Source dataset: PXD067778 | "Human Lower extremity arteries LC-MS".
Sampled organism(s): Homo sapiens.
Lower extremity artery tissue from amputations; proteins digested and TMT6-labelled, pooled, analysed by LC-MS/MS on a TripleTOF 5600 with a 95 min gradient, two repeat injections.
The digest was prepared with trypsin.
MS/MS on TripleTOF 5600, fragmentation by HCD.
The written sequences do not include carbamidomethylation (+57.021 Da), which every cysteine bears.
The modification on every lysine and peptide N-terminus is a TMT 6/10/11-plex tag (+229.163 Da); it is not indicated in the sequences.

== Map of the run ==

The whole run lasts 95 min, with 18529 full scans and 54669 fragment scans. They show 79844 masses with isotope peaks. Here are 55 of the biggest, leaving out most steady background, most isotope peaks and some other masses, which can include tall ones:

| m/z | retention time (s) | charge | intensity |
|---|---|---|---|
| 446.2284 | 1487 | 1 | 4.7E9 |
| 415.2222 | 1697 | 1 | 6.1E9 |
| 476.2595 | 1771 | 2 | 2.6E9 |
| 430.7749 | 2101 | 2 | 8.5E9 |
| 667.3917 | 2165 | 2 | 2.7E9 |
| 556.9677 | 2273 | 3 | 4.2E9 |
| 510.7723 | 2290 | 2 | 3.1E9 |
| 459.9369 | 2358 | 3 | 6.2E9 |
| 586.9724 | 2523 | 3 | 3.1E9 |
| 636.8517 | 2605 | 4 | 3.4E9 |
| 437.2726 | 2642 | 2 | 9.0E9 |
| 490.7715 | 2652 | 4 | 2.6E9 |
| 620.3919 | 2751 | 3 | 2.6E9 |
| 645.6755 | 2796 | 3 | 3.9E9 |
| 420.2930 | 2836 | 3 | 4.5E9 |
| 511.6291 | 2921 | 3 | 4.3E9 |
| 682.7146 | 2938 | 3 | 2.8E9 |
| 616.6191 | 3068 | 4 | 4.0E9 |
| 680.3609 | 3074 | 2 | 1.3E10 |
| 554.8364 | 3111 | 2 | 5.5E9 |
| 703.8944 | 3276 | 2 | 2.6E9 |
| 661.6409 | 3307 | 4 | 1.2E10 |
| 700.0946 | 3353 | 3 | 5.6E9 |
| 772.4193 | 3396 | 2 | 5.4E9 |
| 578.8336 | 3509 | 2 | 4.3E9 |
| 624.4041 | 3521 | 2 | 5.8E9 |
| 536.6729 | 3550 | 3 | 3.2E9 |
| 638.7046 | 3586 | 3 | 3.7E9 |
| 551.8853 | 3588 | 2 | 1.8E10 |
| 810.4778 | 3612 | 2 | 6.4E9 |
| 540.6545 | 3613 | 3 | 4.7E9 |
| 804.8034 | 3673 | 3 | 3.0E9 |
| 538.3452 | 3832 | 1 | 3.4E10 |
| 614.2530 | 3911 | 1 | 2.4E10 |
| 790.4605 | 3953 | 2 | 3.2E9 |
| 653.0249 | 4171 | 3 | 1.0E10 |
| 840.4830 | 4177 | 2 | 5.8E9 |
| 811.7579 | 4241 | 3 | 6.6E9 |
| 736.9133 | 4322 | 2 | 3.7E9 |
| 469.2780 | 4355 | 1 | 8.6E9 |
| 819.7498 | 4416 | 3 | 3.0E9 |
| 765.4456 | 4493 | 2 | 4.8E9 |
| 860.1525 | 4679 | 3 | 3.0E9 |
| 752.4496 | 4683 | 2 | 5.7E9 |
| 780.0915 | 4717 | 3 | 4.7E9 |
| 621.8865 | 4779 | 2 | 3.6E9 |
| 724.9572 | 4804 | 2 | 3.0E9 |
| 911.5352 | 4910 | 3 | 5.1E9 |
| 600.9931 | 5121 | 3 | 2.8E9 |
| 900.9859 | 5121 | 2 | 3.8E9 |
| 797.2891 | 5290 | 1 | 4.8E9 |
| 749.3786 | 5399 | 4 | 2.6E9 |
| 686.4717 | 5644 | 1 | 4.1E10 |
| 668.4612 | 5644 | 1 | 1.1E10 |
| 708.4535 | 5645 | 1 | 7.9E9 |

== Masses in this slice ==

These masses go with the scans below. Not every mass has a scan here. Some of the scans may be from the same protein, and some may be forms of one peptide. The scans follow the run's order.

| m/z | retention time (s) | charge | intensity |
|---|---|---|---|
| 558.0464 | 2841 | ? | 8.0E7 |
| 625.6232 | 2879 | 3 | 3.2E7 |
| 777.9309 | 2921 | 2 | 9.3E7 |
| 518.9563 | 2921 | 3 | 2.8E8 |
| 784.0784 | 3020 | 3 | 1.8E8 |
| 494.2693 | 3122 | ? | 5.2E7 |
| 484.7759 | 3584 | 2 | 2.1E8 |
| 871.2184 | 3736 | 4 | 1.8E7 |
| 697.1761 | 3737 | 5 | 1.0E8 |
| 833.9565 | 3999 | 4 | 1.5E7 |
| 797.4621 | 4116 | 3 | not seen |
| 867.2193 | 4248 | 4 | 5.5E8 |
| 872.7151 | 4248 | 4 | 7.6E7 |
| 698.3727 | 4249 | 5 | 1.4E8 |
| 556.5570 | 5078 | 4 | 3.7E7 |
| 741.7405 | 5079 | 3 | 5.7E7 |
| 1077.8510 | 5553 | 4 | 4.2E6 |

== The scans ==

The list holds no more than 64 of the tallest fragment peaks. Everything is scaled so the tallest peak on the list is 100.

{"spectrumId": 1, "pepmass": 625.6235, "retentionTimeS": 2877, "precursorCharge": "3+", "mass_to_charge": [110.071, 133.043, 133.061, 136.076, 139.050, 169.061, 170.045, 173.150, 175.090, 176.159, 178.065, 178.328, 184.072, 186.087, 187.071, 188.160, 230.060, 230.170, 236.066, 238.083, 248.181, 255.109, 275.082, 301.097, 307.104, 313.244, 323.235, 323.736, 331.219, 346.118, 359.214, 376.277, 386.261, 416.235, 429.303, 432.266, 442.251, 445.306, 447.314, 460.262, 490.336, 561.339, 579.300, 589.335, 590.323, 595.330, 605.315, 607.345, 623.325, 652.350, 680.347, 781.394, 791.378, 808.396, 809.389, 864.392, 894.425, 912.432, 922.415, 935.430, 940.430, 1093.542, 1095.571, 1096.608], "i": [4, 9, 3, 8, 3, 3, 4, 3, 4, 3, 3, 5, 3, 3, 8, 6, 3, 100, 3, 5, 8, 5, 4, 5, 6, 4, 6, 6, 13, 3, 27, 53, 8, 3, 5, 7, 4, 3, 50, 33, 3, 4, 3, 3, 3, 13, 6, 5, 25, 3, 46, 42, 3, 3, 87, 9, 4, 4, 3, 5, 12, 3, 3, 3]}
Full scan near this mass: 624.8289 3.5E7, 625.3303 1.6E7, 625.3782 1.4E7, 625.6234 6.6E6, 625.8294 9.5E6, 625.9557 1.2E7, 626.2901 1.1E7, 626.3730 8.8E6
Top candidate: ETYGEMAD[Dehydrated]CCAK
Reliability: probable
Protein: Albumin (ALB, P02768)
Peak labels:
cleaved tag	230.170
b(5)	809.389
y(1)	376.277
y(2)	447.314
b(4)	680.347
a(5)	781.394
b(2)	460.262
b(1)	359.214
b(3)	623.325
a(1)	331.219
a(3)	595.330
b(6)	940.430
imm C(cam)	133.043
y(5)	864.392
imm Y	136.076
int. GE	187.071
a(2)	432.266
b(3)-H2O	605.315
y(6)	935.430
y(2)-H2O	429.303
y(3)	607.345
a(6)	912.432
b(2)-H2O	442.251
a(4)	652.350
b(5)-H2O	791.378
b(6)-H2O	922.415
y(3)-H2O	589.335
y(3)-NH3	590.323
int. AD[Dehydrated]	169.061

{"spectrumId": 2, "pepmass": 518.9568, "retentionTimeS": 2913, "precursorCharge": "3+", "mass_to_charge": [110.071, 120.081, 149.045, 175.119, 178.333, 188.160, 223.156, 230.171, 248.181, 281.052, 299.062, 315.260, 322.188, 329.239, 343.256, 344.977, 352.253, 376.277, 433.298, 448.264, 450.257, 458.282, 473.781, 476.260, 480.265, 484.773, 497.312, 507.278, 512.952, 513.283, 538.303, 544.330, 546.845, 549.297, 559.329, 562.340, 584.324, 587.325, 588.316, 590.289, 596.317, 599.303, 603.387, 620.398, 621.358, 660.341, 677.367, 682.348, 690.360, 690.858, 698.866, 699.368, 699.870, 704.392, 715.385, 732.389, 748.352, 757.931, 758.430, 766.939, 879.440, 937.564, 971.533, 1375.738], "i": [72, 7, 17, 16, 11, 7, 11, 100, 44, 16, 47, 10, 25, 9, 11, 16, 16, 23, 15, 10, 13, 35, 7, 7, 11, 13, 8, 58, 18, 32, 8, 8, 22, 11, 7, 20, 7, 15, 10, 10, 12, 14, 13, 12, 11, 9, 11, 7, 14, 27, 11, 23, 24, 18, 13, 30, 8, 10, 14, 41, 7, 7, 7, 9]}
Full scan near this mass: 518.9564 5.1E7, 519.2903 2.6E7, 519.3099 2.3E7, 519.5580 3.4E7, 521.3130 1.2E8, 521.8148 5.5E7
Top candidate: LDELRDEGK with a sodium ion in place of a proton (+21.982 Da) (unlocalised)
Reliability: probable
Protein: Albumin (ALB, P02768)
Peak labels:
cleaved tag	230.171
b(2)	458.282
parent-NH3+++	513.283
y(1)	376.277
parent-H2O+++	512.952
y(2)	433.298
b(3)	587.325
y(6)++	484.773
b(1)	343.256
y(7)++	549.297
a(1)	315.260
b(6)	971.533
y(6)-NH3++	476.260
a(3)	559.329
y(3)	584.324

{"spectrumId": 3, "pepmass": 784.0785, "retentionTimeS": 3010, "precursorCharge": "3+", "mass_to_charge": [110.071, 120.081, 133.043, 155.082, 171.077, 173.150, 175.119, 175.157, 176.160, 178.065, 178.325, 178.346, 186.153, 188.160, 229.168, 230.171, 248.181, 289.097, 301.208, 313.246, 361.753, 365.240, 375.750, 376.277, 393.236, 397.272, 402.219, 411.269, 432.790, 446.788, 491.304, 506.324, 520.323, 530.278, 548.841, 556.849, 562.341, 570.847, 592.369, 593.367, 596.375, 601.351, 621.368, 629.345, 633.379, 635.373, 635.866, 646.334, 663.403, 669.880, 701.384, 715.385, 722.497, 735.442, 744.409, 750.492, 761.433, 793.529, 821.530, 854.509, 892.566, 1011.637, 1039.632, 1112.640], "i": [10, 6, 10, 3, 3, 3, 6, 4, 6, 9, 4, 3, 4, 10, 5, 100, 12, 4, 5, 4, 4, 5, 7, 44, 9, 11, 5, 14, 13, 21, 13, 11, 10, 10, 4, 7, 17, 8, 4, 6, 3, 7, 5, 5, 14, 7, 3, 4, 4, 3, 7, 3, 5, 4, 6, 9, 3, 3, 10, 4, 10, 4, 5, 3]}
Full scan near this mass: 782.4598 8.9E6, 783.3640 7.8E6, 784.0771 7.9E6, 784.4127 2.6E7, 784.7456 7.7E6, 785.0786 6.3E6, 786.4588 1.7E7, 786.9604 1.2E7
Top candidate: YKAAFTECCQAADK
Reliability: secure
Protein: Albumin (ALB, P02768)
Peak labels:
cleaved tag	230.171
y(1)	376.277
b(4)++	446.788
y(3)	562.341
b(3)++	411.269
y(4)	633.379
y(2)	491.304
b(5)++	520.323
imm C(cam)	133.043
b(3)	821.530
b(4)	892.566
b(1)	393.236
b(2)	750.492
b(6)++	570.847
b(7)++	635.373
b(2)++	375.750
imm F	120.081
y(5)-NH3	744.409
a(1)	365.240
b(5)	1039.632
a(2)	722.497
int. CQ	289.097
a(5)	1011.637
y(5)	761.433
b(8)++	715.385
a(3)	793.529

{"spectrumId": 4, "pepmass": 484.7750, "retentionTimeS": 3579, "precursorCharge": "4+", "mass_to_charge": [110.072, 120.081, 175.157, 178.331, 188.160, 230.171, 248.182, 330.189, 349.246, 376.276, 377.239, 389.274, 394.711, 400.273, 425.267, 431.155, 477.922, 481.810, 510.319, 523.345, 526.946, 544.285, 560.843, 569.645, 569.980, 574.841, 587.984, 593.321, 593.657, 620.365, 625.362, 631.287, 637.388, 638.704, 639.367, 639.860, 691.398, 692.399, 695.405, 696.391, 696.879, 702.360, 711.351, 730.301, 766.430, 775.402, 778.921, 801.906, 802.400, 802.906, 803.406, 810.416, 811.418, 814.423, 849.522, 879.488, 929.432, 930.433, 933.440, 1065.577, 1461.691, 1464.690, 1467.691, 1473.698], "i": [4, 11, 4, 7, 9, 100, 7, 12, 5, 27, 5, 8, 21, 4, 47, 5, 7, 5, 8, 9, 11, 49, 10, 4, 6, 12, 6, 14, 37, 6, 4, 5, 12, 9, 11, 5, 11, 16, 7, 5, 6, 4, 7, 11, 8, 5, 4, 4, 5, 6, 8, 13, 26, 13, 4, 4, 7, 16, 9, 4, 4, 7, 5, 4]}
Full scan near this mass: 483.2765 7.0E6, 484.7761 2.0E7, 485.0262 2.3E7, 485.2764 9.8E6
Top candidate: FKDLGEENFK and a sodium ion in place of a proton (+21.982 Da), position not fixed by the fragments
Reliability: probable
Protein: Albumin (ALB, P02768)
Peak labels:
cleaved tag	230.171
y(7)++	544.285
b(3)++	425.267
y(1)	376.276
y(4)++	394.711
b(6)++	574.841
y(3)	637.388
imm F	120.081
y(2)	523.345
b(5)++	510.319
y(3)-NH3	620.365
b(1)	377.239
b(4)++	481.810
a(1)	349.246
b(3)	849.522

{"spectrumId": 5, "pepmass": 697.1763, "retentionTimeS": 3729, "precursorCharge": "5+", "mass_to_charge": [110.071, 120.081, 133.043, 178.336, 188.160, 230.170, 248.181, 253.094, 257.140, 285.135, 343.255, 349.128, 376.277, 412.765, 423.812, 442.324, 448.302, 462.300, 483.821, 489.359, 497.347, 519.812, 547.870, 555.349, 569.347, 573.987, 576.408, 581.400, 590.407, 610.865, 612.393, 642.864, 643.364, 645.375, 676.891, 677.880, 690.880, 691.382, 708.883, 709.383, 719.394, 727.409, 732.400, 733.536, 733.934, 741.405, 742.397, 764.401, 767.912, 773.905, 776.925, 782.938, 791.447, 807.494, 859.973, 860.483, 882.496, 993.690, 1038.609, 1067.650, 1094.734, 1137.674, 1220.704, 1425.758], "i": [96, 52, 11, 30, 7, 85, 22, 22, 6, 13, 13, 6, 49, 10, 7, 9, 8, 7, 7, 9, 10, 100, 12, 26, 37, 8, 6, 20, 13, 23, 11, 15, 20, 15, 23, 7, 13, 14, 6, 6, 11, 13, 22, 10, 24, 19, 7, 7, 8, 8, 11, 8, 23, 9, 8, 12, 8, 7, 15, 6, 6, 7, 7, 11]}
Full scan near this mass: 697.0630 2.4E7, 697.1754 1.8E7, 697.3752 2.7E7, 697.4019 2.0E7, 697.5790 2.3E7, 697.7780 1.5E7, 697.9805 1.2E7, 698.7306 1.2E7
Top candidate: LVRPEVDVM[Oxidation]CTAFHDNEETFLKK
Reliability: secure
Protein: Albumin (ALB, P02768)
Peak labels:
b(7)++	519.812
imm H	110.071
cleaved tag	230.170
imm F	120.081
y(1)	376.277
b(8)++	569.347
y(8)++	733.934
y(9)++	791.447
int. HD	253.094
b(3)-NH3	581.400
b(9)++ isotope	643.364
b(9)++	642.864
b(7)	1038.609
b(1)	343.255
int. FH	285.135
y(5)++	547.870
y(10)++ isotope	860.483
y(6)++	612.393
imm C(cam)	133.043
b(5)++	412.765
y(2)	733.536
y(4)++	497.347
b(2)	442.324
b(5)-NH3	807.494
y(9)-NH3++	782.938
y(10)++	859.973
b(8)	1137.674
y(4)	993.690
b(6)++	462.300
b(11)-H2O++	764.401
y(3)++	423.812
y(5)	1094.734
int. FH-CO	257.140

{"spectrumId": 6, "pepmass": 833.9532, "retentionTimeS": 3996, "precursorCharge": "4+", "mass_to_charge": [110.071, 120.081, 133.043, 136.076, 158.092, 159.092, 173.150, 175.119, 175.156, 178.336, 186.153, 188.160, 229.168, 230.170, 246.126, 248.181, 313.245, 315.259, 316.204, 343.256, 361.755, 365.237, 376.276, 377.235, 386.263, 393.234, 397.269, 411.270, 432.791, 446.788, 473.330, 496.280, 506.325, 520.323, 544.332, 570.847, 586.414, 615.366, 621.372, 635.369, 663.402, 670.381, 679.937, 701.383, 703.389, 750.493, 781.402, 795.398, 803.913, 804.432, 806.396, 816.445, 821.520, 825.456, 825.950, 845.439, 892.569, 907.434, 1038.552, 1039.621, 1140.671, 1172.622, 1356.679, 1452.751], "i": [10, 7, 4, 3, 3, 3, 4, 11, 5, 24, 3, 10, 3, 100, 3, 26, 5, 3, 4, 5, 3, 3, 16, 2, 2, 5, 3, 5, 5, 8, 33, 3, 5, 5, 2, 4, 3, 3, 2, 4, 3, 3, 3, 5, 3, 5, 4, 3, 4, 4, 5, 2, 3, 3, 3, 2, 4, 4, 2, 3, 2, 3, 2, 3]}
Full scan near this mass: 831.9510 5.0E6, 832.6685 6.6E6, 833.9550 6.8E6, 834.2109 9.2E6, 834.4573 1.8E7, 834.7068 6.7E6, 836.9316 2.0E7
Against scan 3, this peptide measures about 982.57 Da heavier. The peaks in common include scan 3's b(2), b(3)++, b(4), b(4)++, b(5)++, b(6)++, b(7)++ and y(1).
Top candidate: YKAAFTECCQAADKAACLLPK
Reliability: secure
Protein: Albumin (ALB, P02768)
Peak labels:
cleaved tag	230.170
y(2)	473.330
y(1)	376.276
b(4)++	446.788
imm F	120.081
b(1)	393.234
b(5)++	520.323
b(3)++	411.270
b(2)	750.493
imm C(cam)	133.043
b(7)++	635.369
b(4)	892.569
b(6)++	570.847
y(3)	586.414
y(8)++	679.937
b(9)++	795.398
int. AADK	615.366
a(1)	365.237
imm Y	136.076
int. ADK	544.332

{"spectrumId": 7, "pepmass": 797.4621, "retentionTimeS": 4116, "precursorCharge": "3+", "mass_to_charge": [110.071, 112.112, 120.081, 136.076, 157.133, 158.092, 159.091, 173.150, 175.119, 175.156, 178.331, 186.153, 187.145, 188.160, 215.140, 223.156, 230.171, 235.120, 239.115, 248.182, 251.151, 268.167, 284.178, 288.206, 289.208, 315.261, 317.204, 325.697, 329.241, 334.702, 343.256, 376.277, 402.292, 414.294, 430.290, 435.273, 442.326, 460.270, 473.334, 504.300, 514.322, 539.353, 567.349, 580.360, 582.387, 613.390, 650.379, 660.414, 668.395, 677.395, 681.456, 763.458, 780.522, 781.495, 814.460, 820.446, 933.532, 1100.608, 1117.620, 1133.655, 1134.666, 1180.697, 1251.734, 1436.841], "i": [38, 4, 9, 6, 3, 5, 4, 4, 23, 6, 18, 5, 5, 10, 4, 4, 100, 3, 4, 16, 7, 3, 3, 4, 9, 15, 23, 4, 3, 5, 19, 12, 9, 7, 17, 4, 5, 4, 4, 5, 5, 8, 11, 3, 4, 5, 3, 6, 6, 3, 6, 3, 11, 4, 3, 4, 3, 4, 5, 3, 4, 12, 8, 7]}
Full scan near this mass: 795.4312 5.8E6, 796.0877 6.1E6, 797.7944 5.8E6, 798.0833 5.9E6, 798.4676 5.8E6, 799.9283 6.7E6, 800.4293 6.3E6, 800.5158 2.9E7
Top candidate: SLHTLFGDKLCTVATLR
Reliability: secure
Protein: Albumin (ALB, P02768)
Peak labels:
cleaved tag	230.171
imm H	110.071
y(1)	175.119
b(1)	317.204
b(2)	430.290
b(3)	567.349
imm F	120.081
a(1)	289.208
a(2)	402.292
a(3)	539.353
b(4)	668.395
y(6)	660.414
y(1)-NH3	158.092
b(4)++	334.702
y(7)	820.446
b(4)-H2O++	325.697
b(8)	1100.608
b(5)	781.495
y(2)	288.206
y(8)	933.532
b(4)-H2O	650.379
b(5)-H2O	763.458
b(3)++	284.178

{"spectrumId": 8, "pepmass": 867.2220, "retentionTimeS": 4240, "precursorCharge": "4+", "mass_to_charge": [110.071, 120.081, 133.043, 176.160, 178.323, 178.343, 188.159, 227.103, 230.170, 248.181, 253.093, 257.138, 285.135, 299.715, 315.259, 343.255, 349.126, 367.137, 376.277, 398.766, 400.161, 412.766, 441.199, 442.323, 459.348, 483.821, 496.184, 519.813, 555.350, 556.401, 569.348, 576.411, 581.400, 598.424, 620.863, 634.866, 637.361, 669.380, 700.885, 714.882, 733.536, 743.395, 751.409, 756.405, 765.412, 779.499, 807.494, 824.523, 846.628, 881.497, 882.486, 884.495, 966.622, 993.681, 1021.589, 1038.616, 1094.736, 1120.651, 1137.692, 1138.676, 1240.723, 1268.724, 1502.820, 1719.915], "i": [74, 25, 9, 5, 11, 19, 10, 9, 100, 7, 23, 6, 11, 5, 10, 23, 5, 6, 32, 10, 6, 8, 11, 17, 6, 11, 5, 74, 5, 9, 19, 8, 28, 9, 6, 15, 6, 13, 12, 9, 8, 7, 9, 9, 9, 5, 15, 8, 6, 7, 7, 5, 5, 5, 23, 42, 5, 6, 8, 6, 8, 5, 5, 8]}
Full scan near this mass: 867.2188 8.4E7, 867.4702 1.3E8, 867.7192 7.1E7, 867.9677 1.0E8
Compared with scan 5, the neutral mass is about 15.99 Da lighter. The peaks in common include scan 5's b(7), b(7)++, b(8), b(8)++, y(1), y(2), y(4) and y(5). Shifted by that mass, divided by the ion's charge: that scan's b(9)++ to 634.866.
Top candidate: LVRPEVDVMCTAFHDNEETFLKK
Reliability: secure
Protein: Albumin (ALB, P02768)
Peak labels:
cleaved tag	230.170
b(7)++	519.813
imm H	110.071
b(7)	1038.616
y(1)	376.277
b(3)-NH3	581.400
imm F	120.081
b(7)-NH3	1021.589
int. HD	253.093
b(1)	343.255
b(8)++	569.348
b(2)	442.323
b(9)++	634.866
b(5)-NH3	807.494
int. FH	285.135
int. PEVD	441.199
a(1)	315.259
imm C(cam)	133.043
b(11)-H2O++	756.405
b(11)++	765.412
int. PE	227.103
b(10)++	714.882
b(3)	598.424
a(9)	1240.723
b(5)++	412.766
b(8)	1137.692
y(2)	733.536
b(5)	824.523
int. HDN	367.137
b(8)-NH3	1120.651
int. FH-CO	257.138
y(3)	846.628
int. FHD	400.161
y(5)	1094.736
b(3)++	299.715
b(9)	1268.724
y(4)	993.681

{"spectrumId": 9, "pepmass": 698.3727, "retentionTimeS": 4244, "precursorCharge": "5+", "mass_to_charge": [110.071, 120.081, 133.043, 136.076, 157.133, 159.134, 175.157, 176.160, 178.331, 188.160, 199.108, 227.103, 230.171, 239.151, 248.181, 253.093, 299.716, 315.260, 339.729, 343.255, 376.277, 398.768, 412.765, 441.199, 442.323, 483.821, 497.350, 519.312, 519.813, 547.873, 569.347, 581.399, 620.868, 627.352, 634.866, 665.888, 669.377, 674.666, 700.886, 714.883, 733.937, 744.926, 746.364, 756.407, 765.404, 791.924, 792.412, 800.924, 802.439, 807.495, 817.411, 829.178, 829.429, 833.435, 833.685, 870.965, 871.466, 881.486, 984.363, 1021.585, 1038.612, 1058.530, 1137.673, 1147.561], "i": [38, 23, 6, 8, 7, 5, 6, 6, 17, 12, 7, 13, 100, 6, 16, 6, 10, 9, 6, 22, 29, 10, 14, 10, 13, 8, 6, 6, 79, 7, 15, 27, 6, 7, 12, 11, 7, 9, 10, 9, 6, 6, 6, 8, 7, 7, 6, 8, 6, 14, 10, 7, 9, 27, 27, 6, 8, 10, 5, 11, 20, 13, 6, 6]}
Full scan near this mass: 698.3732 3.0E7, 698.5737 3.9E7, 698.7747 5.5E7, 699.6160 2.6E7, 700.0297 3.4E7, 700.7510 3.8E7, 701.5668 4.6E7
Against scan 8, the neutral mass is about 21.97 Da heavier. Shared peaks include that scan's b(7), b(7)++, b(8), b(8)++, b(9)++, b(10)++, b(11)++ and y(1).
Top candidate: LVRPEVDVMCTAFHDNEETFLKK with a sodium ion in place of a proton (+21.982 Da) (unlocalised)
Reliability: probable
Protein: Albumin (ALB, P02768)
Peak labels:
cleaved tag	230.171
b(7)++	519.813
imm H	110.071
y(1)	376.277
b(3)-NH3	581.399
imm F	120.081
b(1)	343.255
b(7)	1038.612
b(8)++	569.347
b(5)-NH3	807.495
b(5)++	412.765
b(2)	442.323
int. PE	227.103
b(9)++	634.866
b(7)-NH3	1021.585
b(3)++	299.716
y(16)+++	817.411
int. PEVD	441.199
b(10)++	714.883
b(15)+++	674.666
a(1)	315.260
b(12)++	800.924
b(11)-H2O++	756.407
y(10)++ isotope	871.466
b(12)-H2O++	791.924
b(11)++	765.404
y(5)++	547.873
int. PE-CO	199.108
y(10)++	870.965
y(8)++	733.937
b(4)-NH3++	339.729
imm C(cam)	133.043
b(8)	1137.673
b(12)-NH3++	792.412
y(9)++	802.439
y(4)++	497.350

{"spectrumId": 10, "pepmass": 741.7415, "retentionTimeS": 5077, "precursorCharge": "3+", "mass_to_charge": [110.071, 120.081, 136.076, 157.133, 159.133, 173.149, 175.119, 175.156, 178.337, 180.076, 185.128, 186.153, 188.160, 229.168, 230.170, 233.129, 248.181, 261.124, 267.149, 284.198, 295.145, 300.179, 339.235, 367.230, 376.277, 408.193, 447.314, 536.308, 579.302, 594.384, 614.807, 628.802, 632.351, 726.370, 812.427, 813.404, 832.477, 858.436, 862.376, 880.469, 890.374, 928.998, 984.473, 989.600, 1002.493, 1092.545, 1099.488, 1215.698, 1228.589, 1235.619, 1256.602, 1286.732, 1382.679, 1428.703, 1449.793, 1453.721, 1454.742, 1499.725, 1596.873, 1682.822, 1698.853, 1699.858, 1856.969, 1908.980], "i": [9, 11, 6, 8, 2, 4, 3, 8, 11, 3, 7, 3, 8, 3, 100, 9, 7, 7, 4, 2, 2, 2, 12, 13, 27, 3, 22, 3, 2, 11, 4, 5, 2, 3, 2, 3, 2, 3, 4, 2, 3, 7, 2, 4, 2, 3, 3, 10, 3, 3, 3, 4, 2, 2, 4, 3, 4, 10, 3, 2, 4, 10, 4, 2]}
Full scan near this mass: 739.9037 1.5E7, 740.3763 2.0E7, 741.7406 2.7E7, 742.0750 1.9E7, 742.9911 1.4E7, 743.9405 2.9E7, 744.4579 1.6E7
Top candidate: HPYFYAPELLFFAK + a sodium ion in place of a proton (+21.982 Da) (site open)
Reliability: probable
Protein: Albumin (ALB, P02768)
Peak labels:
cleaved tag	230.170
y(1)	376.277
y(2)	447.314
b(1)	367.230
a(1)	339.235
y(3)	594.384
imm F	120.081
y(8)	1215.698
imm H	110.071
y(13)++	928.998
imm Y	136.076
b(8)++	628.802
y(10)	1449.793
y(9)	1286.732
int. PYF	408.193
b(8)	1256.602
y(11)	1596.873
y(12)++	880.469

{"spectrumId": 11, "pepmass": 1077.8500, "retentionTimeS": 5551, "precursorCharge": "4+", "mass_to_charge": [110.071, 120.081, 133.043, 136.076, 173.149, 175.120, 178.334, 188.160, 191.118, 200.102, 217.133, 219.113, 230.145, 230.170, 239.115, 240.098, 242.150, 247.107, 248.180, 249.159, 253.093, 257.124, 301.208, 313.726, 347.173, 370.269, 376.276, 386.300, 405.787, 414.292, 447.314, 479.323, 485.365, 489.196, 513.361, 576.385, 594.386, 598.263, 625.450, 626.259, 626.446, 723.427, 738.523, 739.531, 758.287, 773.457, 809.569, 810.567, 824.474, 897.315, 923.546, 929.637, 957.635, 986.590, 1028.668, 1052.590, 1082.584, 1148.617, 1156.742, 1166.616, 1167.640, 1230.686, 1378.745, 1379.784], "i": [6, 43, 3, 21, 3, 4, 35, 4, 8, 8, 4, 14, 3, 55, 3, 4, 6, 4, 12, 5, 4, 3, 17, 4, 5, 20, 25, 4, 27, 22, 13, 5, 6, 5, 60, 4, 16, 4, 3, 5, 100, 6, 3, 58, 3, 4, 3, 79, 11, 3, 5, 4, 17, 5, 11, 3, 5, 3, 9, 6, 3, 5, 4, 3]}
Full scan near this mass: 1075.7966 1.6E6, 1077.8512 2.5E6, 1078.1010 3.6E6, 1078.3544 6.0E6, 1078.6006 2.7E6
Top candidate: ALVLIAFAQYLQQCPFEDHVKLVNEVTEFAK
Reliability: secure
Protein: Albumin (ALB, P02768)
Peak labels:
b(4)	626.446
b(6)	810.567
b(3)	513.361
b(5)	739.531
cleaved tag	230.170
imm F	120.081
y(1)	376.276
b(2)	414.292
imm Y	136.076
b(1)	301.208
b(7)	957.635
y(3)	594.386
int. AF	219.113
y(2)	447.314
y(5)	824.474
b(8)	1028.668
b(9)	1156.742
int. AQ	200.102
int. AF-CO	191.118
int. LQ	242.150
imm H	110.071
a(3)	485.365
y(4)	723.427
y(13)++	986.590
int. FAQ	347.173
int. PFED	489.196
y(17)++	1230.686
int. PFEDH	626.259
y(6)	923.546
int. DH	253.093
a(2)	386.300
a(7)	929.637
y(7)	1052.590
y(8)-H2O	1148.617
int. QQ	257.124
imm C(cam)	133.043

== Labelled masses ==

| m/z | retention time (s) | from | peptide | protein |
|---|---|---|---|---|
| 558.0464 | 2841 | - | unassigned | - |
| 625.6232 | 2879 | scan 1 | ETYGEMAD[Dehydrated]CCAK | ALB |
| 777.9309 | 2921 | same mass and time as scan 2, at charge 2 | LDELRDEGK and a sodium ion in place of a proton (+21.982 Da), position not fixed by the fragments | ALB |
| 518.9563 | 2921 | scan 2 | LDELRDEGK with a sodium ion in place of a proton (+21.982 Da); the site is not settled | ALB |
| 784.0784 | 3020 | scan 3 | YKAAFTECCQAADK | ALB |
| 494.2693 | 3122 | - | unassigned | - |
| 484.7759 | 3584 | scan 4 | FKDLGEENFK plus a sodium ion in place of a proton (+21.982 Da), site not determined | ALB |
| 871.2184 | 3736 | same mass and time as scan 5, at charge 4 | LVRPEVDVM[Oxidation]CTAFHDNEETFLKK | ALB |
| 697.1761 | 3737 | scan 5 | LVRPEVDVM[Oxidation]CTAFHDNEETFLKK | ALB |
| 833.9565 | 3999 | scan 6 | YKAAFTECCQAADKAACLLPK | ALB |
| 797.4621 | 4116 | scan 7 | SLHTLFGDKLCTVATLR | ALB |
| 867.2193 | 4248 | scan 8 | LVRPEVDVMCTAFHDNEETFLKK | ALB |
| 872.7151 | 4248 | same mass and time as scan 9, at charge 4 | LVRPEVDVMCTAFHDNEETFLKK with a sodium ion in place of a proton (+21.982 Da); the site is not settled | ALB |
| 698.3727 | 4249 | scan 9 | LVRPEVDVMCTAFHDNEETFLKK with a sodium ion in place of a proton (+21.982 Da); the site is not settled | ALB |
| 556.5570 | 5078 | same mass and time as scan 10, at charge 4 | HPYFYAPELLFFAK and a sodium ion in place of a proton (+21.982 Da), position not fixed by the fragments | ALB |
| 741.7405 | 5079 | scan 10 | HPYFYAPELLFFAK + a sodium ion in place of a proton (+21.982 Da) (site open) | ALB |
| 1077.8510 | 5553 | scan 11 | ALVLIAFAQYLQQCPFEDHVKLVNEVTEFAK | ALB |

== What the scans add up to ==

- Scans 1, 2, 3, 4, 5, 6, 7, 8, 9, 10 and 11: 9 peptides of Albumin (ALB, P02768). These scans cover residues 35-75, 89-117, 139-161, 170-183 and 185-214 of its 609 residues.